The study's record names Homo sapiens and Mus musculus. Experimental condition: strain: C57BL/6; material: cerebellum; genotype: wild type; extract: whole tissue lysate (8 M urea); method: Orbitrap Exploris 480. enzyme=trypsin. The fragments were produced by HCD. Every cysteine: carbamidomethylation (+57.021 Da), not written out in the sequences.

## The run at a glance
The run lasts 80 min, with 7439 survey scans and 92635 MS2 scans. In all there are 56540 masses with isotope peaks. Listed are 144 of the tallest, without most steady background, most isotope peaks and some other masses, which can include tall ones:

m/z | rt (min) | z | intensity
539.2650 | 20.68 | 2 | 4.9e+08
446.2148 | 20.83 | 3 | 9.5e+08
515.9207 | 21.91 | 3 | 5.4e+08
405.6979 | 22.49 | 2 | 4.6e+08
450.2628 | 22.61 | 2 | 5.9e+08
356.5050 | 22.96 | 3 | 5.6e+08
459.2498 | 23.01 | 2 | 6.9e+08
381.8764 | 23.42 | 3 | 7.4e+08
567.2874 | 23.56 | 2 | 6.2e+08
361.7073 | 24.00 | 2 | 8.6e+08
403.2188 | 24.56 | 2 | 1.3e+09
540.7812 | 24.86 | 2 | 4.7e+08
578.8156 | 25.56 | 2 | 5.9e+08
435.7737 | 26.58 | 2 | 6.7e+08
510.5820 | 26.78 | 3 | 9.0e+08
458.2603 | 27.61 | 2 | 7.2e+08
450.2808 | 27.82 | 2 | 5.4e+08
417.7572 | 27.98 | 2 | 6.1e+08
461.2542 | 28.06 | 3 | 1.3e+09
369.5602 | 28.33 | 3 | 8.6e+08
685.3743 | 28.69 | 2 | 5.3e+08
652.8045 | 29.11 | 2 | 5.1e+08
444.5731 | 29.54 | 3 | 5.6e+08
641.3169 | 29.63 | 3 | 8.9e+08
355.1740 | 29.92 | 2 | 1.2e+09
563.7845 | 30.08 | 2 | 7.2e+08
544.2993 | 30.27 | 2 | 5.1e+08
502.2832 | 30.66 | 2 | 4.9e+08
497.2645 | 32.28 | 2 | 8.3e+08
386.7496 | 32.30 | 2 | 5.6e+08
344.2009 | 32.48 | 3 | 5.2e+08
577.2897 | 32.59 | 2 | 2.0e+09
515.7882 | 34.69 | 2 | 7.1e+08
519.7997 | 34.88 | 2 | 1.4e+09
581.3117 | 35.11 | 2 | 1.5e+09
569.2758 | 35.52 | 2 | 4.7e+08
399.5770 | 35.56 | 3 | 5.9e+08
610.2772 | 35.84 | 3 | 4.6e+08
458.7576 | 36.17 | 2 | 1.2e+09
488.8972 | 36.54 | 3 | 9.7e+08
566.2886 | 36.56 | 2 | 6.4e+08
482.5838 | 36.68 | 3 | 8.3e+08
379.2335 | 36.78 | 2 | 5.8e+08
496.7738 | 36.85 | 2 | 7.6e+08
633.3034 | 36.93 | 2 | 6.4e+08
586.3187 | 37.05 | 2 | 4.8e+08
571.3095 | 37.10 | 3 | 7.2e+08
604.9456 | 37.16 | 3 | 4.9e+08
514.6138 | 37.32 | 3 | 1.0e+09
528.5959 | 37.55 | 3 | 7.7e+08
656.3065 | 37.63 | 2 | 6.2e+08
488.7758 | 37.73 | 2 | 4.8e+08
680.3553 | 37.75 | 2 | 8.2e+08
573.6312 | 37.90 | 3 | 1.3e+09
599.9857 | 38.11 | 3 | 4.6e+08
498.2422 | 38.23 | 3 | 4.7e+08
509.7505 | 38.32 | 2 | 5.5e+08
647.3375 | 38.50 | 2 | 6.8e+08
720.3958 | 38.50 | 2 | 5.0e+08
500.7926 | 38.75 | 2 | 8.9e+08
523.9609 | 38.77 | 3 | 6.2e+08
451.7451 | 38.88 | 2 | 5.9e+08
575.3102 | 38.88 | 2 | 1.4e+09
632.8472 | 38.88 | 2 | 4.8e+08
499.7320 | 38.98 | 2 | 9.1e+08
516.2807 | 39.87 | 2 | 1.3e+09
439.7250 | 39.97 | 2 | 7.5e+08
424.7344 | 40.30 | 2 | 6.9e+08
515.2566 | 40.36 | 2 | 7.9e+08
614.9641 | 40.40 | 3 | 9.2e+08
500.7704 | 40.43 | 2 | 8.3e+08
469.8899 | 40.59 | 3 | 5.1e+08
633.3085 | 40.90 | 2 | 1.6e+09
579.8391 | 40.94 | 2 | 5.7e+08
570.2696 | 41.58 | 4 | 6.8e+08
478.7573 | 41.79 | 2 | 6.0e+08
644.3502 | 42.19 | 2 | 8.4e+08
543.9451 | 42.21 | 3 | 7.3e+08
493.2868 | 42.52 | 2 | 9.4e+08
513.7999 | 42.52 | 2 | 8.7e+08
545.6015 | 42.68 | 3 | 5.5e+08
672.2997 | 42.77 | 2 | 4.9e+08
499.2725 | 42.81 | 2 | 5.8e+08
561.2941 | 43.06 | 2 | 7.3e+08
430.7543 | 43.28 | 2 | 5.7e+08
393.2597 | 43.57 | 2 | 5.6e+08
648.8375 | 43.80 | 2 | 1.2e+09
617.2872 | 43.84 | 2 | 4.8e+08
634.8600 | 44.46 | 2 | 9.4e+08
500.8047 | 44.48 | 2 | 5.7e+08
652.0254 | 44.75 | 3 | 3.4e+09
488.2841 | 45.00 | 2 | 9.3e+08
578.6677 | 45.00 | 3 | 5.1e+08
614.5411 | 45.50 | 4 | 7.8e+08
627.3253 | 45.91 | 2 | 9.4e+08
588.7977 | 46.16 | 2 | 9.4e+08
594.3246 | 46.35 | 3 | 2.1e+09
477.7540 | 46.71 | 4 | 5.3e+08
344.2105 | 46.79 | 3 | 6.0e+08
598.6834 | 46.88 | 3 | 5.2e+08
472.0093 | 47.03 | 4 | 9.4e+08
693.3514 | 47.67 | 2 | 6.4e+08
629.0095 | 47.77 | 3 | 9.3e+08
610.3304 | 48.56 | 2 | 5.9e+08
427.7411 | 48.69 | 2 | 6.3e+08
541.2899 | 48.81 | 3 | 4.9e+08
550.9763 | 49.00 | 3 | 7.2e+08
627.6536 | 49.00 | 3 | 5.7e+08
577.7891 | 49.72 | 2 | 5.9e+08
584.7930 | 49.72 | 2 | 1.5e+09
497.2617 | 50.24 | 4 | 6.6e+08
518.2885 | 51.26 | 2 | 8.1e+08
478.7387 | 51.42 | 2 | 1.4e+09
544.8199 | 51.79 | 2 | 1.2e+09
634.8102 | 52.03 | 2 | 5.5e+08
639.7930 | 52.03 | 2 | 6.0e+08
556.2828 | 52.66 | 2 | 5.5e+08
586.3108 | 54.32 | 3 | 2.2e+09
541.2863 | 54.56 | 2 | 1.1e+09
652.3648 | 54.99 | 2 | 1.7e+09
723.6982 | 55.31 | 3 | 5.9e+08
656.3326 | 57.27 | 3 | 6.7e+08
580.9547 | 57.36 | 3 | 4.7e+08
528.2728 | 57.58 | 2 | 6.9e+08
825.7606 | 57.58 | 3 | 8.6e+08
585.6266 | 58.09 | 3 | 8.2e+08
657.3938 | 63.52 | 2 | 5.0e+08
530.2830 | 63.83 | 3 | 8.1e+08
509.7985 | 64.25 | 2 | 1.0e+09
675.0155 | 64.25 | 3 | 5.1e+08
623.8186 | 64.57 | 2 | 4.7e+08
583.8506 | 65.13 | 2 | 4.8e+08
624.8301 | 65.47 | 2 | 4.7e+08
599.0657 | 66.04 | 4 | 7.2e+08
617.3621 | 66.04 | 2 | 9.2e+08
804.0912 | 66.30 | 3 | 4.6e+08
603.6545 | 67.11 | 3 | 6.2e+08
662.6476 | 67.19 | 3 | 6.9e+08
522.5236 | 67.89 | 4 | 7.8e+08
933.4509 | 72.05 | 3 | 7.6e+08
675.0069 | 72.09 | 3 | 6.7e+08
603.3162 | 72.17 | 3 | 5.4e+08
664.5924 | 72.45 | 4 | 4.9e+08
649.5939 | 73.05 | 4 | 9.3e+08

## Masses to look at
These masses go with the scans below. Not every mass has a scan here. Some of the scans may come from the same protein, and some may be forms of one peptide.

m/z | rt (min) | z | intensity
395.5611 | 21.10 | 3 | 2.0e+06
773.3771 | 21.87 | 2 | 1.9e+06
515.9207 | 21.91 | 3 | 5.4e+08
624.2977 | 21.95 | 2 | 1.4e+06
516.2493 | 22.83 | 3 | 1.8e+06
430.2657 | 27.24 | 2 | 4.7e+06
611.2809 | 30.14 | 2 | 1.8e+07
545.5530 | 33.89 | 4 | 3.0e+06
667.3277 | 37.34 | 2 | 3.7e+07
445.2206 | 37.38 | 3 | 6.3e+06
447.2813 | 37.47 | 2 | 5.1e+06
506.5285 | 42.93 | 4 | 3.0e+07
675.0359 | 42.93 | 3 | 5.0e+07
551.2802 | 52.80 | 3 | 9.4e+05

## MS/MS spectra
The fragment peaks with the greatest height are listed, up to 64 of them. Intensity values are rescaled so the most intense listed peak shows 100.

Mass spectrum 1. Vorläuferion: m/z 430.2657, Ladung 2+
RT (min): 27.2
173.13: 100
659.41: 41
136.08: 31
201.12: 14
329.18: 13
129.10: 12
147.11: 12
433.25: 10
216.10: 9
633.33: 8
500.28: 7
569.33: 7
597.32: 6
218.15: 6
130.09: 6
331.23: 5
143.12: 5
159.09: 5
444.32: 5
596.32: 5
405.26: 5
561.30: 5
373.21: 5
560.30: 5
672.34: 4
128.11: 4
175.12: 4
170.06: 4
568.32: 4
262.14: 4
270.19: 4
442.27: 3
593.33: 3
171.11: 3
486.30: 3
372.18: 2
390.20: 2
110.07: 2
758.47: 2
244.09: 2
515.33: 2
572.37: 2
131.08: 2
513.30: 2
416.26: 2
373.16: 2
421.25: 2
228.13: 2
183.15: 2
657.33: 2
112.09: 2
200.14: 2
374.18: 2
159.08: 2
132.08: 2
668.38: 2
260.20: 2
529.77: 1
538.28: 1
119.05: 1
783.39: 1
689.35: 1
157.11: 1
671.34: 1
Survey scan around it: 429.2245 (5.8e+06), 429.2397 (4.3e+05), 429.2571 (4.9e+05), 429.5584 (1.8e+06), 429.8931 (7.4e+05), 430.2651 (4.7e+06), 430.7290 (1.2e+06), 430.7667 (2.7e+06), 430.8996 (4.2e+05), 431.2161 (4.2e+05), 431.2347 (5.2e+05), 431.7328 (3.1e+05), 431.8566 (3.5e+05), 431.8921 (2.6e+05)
Leading candidate: TVSQLLAK - secure
From: Semaphorin-4D (Sema4d, O09126)
Labelled peaks:
  147.11 y1
  218.15 y2
  331.23 y3
  444.32 y4
  572.37 y5
  659.41 y6
  758.47 y7
  201.12 b2
  129.10 y1-H2O
  130.09 y1-NH3
  200.14 y2-H2O
  173.13 a2
  216.10 int. SQ
  329.18 int. SQL
  442.27 int. SQLL

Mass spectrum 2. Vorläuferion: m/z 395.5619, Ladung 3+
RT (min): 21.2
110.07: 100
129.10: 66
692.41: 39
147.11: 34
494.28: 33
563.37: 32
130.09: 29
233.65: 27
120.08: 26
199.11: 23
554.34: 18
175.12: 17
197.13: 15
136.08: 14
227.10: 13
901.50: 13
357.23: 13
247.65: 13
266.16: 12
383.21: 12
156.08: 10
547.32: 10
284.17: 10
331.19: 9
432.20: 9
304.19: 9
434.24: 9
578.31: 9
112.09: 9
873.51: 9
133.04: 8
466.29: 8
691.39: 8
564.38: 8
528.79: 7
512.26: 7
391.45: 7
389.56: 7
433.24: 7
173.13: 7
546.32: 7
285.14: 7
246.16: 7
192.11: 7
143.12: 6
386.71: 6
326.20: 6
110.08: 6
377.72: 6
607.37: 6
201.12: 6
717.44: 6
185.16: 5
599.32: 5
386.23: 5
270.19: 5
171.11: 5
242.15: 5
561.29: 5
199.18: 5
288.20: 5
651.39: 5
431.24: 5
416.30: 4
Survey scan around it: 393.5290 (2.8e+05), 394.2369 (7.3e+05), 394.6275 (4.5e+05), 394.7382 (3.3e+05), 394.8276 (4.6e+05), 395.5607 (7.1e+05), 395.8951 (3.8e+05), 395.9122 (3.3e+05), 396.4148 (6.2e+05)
Leading candidate: RISHLFFHK - secure
From: Ubiquitin carboxyl-terminal hydrolase 7 (USP7, Q93009, Homo sapiens)
Labelled peaks:
  147.11 y1
  284.17 y2
  431.24 y3
  578.31 y4
  691.39 y5
  270.19 b2
  357.23 b3
  494.28 b4
  247.65 b4^2
  607.37 b5
  304.19 b5^2
  377.72 b6^2
  901.50 b7
  129.10 y1-H2O
  130.09 y1-NH3
  266.16 y2-H2O
  466.29 a4
  873.51 a7
  389.56 precursor-H2O^3
  432.20 int. FFH
  110.07 Imm-H
  112.09 Imm-R-NH3
  120.08 Imm-F

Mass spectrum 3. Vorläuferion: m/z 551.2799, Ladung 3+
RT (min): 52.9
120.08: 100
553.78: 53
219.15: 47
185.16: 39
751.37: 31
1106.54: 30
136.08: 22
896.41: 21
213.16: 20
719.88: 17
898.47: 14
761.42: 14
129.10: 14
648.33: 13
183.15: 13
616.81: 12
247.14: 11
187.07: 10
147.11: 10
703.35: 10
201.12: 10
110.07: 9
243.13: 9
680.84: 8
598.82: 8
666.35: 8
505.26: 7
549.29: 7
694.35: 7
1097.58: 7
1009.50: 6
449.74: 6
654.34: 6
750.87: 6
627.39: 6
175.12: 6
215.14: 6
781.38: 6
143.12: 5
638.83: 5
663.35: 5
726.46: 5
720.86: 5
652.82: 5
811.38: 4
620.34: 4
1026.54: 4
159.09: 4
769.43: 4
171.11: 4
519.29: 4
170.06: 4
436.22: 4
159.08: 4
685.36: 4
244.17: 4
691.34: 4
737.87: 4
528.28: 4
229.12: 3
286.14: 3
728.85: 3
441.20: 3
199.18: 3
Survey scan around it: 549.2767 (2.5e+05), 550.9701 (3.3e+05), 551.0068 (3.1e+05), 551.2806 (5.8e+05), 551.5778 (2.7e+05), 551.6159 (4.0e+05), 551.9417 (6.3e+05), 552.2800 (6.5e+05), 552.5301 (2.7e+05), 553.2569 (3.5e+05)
Leading candidate: TLTTETHPQPHFSR - uncertain
From: Ankyrin-3 (ANK3, Q12955, Homo sapiens), if the peptide is right
Labelled peaks:
  175.12 y1
  215.14 b2
  1009.50 b9
  505.26 b9^2
  1106.54 b10
  553.78 b10^2
  528.28 b5-H2O
  110.07 Imm-H
  120.08 Imm-F
Further peaks fit a co-eluting peptide: LVLEVAQHLGESTVR (3+, m/z 550.98): b2 213.16, y6 648.33, y7 761.42, y9 1026.54, y10 1097.58

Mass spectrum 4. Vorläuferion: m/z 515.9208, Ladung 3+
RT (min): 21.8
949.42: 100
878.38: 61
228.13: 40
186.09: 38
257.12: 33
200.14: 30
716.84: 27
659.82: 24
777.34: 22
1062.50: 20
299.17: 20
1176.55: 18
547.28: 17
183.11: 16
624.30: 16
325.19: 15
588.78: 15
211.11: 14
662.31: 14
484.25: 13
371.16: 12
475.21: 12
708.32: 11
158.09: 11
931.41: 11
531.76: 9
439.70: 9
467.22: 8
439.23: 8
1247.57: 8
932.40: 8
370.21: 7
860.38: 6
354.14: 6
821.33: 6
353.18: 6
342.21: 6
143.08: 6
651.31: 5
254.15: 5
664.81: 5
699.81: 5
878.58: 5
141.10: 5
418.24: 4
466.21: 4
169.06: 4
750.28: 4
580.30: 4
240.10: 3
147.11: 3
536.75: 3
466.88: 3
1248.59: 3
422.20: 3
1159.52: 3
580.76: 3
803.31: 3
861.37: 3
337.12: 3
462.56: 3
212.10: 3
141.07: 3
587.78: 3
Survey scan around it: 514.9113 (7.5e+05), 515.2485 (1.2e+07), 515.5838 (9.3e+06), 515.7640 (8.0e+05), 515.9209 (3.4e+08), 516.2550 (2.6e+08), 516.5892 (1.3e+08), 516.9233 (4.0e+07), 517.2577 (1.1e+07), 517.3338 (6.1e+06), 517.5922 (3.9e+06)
Leading candidate: INAANIATDDERDK - secure
From: Sodium/potassium-transporting ATPase subunit beta-2 (Atp1b2, P14231)
Labelled peaks:
  147.11 y1
  418.24 y3
  547.28 y4
  662.31 y5
  777.34 y6
  878.38 y7
  439.70 y7^2
  949.42 y8
  475.21 y8^2
  1062.50 y9
  531.76 y9^2
  1176.55 y10
  588.78 y10^2
  1247.57 y11
  624.30 y11^2
  659.82 y12^2
  716.84 y13^2
  228.13 b2
  299.17 b3
  370.21 b4
  484.25 b5
  860.38 y7-H2O
  861.37 y7-NH3
  931.41 y8-H2O
  932.40 y8-NH3
  466.21 y8-H2O^2
  1159.52 y10-NH3
  651.31 y12-NH3^2
  708.32 y13-NH3^2
  211.11 b2-NH3
  353.18 b4-NH3
  467.22 b5-NH3
  200.14 a2
  342.21 a4
  143.08 int. AA
  158.09 int. NA-CO
  186.09 int. NA
  257.12 int. NAA

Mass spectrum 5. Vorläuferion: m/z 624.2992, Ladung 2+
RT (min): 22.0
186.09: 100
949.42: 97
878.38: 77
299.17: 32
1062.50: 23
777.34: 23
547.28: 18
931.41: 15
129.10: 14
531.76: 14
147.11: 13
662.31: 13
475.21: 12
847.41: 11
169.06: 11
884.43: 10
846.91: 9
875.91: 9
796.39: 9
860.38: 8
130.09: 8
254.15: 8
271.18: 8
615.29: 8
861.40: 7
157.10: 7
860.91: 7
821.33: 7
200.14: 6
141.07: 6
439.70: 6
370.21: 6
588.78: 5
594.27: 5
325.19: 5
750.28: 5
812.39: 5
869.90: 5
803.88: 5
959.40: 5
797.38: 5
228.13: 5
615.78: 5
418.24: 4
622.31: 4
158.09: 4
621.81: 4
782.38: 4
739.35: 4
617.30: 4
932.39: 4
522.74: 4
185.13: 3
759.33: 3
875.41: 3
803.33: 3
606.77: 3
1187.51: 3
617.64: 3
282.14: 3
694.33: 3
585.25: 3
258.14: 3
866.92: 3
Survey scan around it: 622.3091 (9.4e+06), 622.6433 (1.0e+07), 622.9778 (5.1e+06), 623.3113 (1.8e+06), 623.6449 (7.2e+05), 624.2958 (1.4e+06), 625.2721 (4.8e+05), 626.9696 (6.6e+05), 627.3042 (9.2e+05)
Compared with scan 4, this peptide measures about 298.16 Da lighter. The peaks in common include that scan's y6, y7, y7^2, y8, y8^2, y9, y9^2 and y10^2.
Leading candidate: ANIATDDERDK - probable
From: Sodium/potassium-transporting ATPase subunit beta-2 (Atp1b2, P14231)
Labelled peaks:
  147.11 y1
  418.24 y3
  547.28 y4
  662.31 y5
  777.34 y6
  878.38 y7
  439.70 y7^2
  949.42 y8
  475.21 y8^2
  1062.50 y9
  531.76 y9^2
  588.78 y10^2
  186.09 b2
  299.17 b3
  370.21 b4
  129.10 y1-H2O
  130.09 y1-NH3
  759.33 y6-H2O
  931.41 y8-H2O
  932.39 y8-NH3
  169.06 b2-NH3
  282.14 b3-NH3
  158.09 a2
  271.18 a3
  615.29 precursor-H2O^2
  615.78 precursor-NH3^2
  185.13 int. IA
  200.14 int. NI-CO
  228.13 int. NI

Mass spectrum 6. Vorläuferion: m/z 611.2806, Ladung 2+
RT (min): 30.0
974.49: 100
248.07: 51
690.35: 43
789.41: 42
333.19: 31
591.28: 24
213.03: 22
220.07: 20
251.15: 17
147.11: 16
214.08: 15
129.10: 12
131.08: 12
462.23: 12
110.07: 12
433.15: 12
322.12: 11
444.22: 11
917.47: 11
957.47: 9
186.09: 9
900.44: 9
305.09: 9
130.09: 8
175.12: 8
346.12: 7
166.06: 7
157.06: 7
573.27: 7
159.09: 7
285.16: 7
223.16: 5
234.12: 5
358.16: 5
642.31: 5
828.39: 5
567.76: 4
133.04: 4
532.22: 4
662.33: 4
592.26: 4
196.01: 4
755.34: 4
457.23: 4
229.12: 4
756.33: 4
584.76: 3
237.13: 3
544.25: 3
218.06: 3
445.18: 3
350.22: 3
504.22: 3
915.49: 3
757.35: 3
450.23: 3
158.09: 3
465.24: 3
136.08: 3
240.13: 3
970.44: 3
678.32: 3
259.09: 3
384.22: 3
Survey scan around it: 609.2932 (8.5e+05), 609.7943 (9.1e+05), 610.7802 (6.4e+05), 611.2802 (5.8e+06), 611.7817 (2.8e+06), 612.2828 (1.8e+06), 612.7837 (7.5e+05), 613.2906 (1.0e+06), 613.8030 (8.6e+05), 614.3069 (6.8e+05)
Leading candidate: SCGQVVEEWK - secure
From: Sodium/potassium-transporting ATPase subunit beta-2 (Atp1b2, P14231)
Labelled peaks:
  147.11 y1
  333.19 y2
  462.23 y3
  591.28 y4
  690.35 y5
  789.41 y6
  917.47 y7
  974.49 y8
  567.76 y9^2
  248.07 b2
  305.09 b3
  433.15 b4
  532.22 b5
  129.10 y1-H2O
  130.09 y1-NH3
  444.22 y3-H2O
  573.27 y4-H2O
  900.44 y7-NH3
  450.23 y7-H2O^2
  957.47 y8-NH3
  220.07 a2
  504.22 a5
  158.09 int. GQ-CO
  186.09 int. GQ
  218.06 int. CG
  229.12 int. VE
  259.09 int. EE
  285.16 int. GQV
  346.12 int. CGQ
  358.16 int. VEE
  384.22 int. GQVV
  133.04 Imm-C(cam)
  159.09 Imm-W

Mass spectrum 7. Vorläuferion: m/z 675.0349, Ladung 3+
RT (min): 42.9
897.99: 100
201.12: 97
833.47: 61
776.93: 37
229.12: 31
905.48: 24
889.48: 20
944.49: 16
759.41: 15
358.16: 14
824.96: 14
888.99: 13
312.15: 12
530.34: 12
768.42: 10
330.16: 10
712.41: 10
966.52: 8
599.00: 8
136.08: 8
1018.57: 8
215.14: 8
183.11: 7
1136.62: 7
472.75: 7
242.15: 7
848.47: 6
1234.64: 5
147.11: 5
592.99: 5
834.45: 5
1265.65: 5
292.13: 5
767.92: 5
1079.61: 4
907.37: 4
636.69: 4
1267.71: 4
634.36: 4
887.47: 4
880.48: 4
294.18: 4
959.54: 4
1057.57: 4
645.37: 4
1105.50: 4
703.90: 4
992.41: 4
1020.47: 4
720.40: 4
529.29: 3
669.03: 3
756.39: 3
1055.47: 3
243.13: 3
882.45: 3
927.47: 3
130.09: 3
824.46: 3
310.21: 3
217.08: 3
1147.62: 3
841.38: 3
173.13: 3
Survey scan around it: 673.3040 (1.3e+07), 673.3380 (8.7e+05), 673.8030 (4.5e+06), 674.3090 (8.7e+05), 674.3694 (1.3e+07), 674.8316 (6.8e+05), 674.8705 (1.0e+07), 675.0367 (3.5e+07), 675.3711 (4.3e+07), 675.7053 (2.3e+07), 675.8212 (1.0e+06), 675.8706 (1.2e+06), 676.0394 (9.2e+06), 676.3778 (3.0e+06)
Leading candidate: DLEIERPILGQNDNRLK - secure
From: Protein NDRG3 (Ndrg3, Q9QYF9)
Labelled peaks:
  147.11 y1
  530.34 y4
  645.37 y5
  759.41 y6
  887.47 y7
  944.49 y8
  472.75 y8^2
  1057.57 y9
  529.29 y9^2
  1267.71 y11
  634.36 y11^2
  712.41 y12^2
  776.93 y13^2
  833.47 y14^2
  897.99 y15^2
  599.00 y15^3
  229.12 b2
  358.16 b3
  756.39 b6
  966.52 b8
  1079.61 b9
  1136.62 b10
  882.45 b15^2
  130.09 y1-NH3
  927.47 y8-NH3
  703.90 y12-NH3^2
  767.92 y13-H2O^2
  768.42 y13-NH3^2
  824.46 y14-H2O^2
  824.96 y14-NH3^2
  888.99 y15-H2O^2
  889.48 y15-NH3^2
  201.12 a2
  330.16 a3
  669.03 precursor-H2O^3
  215.14 int. LE-CO
  243.13 int. LE
Further peaks fit a co-eluting peptide: ISELGAGNGGVVFK (2+, m/z 674.37): y2 294.18, y7 720.40, y9 848.47, y10 905.48, y11 1018.57, y12 1147.62, y13 1234.64

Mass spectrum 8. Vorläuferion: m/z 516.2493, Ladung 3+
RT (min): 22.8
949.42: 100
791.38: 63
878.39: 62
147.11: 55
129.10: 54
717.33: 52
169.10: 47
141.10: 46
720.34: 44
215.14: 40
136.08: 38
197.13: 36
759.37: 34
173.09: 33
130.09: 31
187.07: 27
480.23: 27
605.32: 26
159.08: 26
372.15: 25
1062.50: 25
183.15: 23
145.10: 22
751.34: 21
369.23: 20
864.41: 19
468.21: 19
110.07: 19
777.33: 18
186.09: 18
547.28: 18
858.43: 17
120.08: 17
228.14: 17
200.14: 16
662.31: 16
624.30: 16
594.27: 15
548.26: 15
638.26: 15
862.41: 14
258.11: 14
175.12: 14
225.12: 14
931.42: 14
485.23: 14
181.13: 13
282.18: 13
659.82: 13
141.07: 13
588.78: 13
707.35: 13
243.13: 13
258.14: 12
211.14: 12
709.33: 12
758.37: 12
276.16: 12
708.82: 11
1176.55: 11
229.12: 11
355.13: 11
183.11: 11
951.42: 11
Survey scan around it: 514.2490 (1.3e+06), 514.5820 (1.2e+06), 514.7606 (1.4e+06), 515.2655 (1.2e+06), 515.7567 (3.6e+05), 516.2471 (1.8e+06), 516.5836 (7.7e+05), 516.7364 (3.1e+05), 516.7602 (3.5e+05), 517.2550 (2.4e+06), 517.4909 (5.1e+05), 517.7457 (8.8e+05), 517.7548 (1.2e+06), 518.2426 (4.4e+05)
Against scan 4, this peptide measures about 0.99 Da heavier. Shared peaks include that scan's y6, y7, y8, y9, y10, y10^2, y11^2 and y12^2. Moved by the same mass, divided by the ion's charge: that scan's b2 to 229.12, b5 to 485.23, y13^2 to 717.33.
Leading candidate: IN[+0.9840]AANIATDDERDK - secure
From: Sodium/potassium-transporting ATPase subunit beta-2 (Atp1b2, P14231)
Labelled peaks:
  147.11 y1
  547.28 y4
  662.31 y5
  777.33 y6
  878.39 y7
  949.42 y8
  1062.50 y9
  1176.55 y10
  588.78 y10^2
  624.30 y11^2
  659.82 y12^2
  717.33 y13^2
  229.12 b2
  485.23 b5
  129.10 y1-H2O
  130.09 y1-NH3
  931.42 y8-H2O
  708.82 y13-NH3^2
  468.21 b5-NH3
  258.11 int. N[+0.9840]AA
  372.15 int. N[+0.9840]AAN

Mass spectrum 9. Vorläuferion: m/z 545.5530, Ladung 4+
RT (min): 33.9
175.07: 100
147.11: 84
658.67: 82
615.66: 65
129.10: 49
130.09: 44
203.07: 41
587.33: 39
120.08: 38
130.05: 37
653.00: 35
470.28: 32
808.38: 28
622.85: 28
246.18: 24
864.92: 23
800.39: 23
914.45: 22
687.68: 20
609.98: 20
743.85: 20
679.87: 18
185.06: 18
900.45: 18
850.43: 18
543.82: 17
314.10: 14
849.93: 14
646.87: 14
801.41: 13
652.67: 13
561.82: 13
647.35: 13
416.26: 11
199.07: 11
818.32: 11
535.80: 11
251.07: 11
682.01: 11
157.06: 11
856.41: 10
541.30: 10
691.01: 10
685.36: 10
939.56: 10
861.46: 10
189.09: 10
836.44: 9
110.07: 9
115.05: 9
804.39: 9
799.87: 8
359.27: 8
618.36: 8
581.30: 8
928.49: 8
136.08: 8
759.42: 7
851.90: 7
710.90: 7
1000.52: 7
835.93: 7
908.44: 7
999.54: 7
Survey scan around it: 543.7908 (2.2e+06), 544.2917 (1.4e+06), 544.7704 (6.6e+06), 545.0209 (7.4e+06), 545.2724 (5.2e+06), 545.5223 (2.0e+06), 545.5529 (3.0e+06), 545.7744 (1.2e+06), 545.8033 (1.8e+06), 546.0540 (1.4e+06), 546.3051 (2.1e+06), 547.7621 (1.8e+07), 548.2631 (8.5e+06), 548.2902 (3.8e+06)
Leading candidate: RDLEIERPILGQNDNRLK - probable
From: Protein NDRG3 (Ndrg3, Q9QYF9)
Labelled peaks:
  147.11 y1
  759.42 y6
  561.82 b9^2
  618.36 b10^2
  646.87 b11^2
  710.90 b12^2
  129.10 y1-H2O
  130.09 y1-NH3
  541.30 precursor-NH3^4

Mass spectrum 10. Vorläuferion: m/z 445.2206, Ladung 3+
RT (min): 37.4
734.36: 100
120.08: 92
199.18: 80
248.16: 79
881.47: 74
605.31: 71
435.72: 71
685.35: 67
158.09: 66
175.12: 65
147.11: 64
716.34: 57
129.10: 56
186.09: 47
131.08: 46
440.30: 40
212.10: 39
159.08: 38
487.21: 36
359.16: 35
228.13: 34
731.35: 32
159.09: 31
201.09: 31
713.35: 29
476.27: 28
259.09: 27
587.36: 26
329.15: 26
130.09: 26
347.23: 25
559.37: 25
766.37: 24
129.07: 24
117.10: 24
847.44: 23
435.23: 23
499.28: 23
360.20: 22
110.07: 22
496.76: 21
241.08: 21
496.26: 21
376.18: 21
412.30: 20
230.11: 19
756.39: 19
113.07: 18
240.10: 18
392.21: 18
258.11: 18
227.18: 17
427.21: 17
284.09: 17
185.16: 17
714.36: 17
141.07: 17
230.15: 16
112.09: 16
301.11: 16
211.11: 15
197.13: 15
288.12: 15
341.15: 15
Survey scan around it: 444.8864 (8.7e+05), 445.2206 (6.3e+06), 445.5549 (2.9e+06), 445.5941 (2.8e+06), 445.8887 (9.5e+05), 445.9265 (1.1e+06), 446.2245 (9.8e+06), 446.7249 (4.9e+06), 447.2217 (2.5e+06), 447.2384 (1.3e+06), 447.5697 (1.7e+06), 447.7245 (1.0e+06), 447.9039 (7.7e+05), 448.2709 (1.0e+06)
Leading candidate: ASAEQIEEEVTK - secure
From: Histidine--tRNA ligase, cytoplasmic (Hars1, Q61035)
Labelled peaks:
  147.11 y1
  248.16 y2
  347.23 y3
  476.27 y4
  605.31 y5
  734.36 y6
  847.44 y7
  159.08 b2
  230.11 b3
  359.16 b4
  487.21 b5
  129.10 y1-H2O
  130.09 y1-NH3
  230.15 y2-H2O
  716.34 y6-H2O
  141.07 b2-H2O
  212.10 b3-H2O
  341.15 b4-H2O
  131.08 a2
  288.12 int. SAE
  329.15 int. AEQ

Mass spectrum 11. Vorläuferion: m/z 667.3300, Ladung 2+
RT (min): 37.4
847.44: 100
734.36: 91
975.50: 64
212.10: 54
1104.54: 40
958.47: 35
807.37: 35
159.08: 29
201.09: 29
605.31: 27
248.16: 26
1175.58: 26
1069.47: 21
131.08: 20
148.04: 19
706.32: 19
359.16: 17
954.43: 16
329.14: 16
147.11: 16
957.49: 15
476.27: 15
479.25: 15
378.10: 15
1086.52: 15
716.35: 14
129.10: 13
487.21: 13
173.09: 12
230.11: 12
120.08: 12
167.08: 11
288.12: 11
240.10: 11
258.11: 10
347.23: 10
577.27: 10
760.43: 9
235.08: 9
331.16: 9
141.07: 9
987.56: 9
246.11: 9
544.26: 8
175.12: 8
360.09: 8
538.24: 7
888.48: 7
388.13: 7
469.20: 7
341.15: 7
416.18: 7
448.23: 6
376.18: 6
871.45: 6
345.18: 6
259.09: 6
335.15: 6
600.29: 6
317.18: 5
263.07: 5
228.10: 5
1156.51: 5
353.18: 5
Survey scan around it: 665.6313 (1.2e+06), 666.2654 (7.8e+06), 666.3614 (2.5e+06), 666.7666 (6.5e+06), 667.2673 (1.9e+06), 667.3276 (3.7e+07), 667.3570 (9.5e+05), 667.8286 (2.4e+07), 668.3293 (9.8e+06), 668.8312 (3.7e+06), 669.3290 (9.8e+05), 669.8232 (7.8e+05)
The same neutral mass as scan 10, in a different charge state and at about the same time. The peaks in common include that scan's b5, y1, y2, y3, y4, y5, y6 and y7.
Leading candidate: ASAEQIEEEVTK - secure
From: Histidine--tRNA ligase, cytoplasmic (Hars1, Q61035)
Labelled peaks:
  147.11 y1
  248.16 y2
  347.23 y3
  476.27 y4
  605.31 y5
  734.36 y6
  847.44 y7
  975.50 y8
  1104.54 y9
  1175.58 y10
  159.08 b2
  230.11 b3
  359.16 b4
  487.21 b5
  600.29 b6
  129.10 y1-H2O
  716.35 y6-H2O
  957.49 y8-H2O
  958.47 y8-NH3
  479.25 y8-H2O^2
  544.26 y9-NH3^2
  141.07 b2-H2O
  212.10 b3-H2O
  341.15 b4-H2O
  469.20 b5-H2O
  1069.47 b10-NH3
  131.08 a2
  331.16 a4
  173.09 int. AE-CO
  201.09 int. AE
  240.10 int. EQ-H2O
  258.11 int. EQ
  259.09 int. EE
  288.12 int. SAE
  329.14 int. AEQ
  388.13 int. EEE
  416.18 int. SAEQ

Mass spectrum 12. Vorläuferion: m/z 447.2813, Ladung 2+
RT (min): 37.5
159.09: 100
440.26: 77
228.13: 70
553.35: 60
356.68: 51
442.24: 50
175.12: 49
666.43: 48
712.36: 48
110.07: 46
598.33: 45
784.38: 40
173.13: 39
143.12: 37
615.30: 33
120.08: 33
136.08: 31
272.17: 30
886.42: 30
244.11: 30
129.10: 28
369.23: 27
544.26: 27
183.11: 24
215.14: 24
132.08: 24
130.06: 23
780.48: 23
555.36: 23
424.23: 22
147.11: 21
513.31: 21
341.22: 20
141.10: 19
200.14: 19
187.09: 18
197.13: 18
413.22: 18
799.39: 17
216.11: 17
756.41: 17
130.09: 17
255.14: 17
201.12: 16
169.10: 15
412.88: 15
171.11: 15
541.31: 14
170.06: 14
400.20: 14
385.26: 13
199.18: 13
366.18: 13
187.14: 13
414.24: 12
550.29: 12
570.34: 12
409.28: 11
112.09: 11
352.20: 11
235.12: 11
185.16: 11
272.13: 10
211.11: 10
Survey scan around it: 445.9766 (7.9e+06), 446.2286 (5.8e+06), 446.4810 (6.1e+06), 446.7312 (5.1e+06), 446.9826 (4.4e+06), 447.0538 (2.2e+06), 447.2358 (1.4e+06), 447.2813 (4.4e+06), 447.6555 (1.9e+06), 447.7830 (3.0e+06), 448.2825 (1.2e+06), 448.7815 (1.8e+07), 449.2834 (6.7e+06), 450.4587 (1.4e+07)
Leading candidate: INLIAPPR - secure
From: Eukaryotic translation initiation factor 2 subunit 1 (Eif2s1, Q6ZWX6)
Labelled peaks:
  175.12 y1
  272.17 y2
  369.23 y3
  440.26 y4
  553.35 y5
  666.43 y6
  780.48 y7
  228.13 b2
  341.22 b3
  255.14 y2-NH3
  352.20 y3-NH3
  211.11 b2-NH3
  200.14 a2
  112.09 Imm-R-NH3

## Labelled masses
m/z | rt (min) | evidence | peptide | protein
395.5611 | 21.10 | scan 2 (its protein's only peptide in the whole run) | RISHLFFHK | USP7 (rests on one peptide)
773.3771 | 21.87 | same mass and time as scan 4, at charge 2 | INAANIATDDERDK | Atp1b2
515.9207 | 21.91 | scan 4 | INAANIATDDERDK | Atp1b2
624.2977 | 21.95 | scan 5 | ANIATDDERDK | Atp1b2
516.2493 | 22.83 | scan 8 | IN[+0.9840]AANIATDDERDK | Atp1b2
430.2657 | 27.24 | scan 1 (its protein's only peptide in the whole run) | TVSQLLAK | Sema4d (rests on one peptide)
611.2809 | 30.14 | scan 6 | SCGQVVEEWK | Atp1b2
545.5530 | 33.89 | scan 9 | RDLEIERPILGQNDNRLK | Ndrg3
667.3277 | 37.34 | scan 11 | ASAEQIEEEVTK | Hars1
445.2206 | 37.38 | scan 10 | ASAEQIEEEVTK | Hars1
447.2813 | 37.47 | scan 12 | INLIAPPR | Eif2s1
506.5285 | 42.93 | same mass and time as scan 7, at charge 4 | DLEIERPILGQNDNRLK | Ndrg3
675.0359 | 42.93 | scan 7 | DLEIERPILGQNDNRLK | Ndrg3
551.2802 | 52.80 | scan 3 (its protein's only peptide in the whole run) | TLTTETHPQPHFSR (uncertain) | ANK3, if the peptide is right (rests on one peptide)

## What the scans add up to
- Scans 4, 5, 6 and 8: 3 peptides of Sodium/potassium-transporting ATPase subunit beta-2 (Atp1b2, P14231). These scans cover residues 9-18 and 263-276 of its 290 residues.
- Scans 7 and 9: 2 peptides of Protein NDRG3 (Ndrg3, Q9QYF9). These scans cover residues 233-250 of its 375 residues.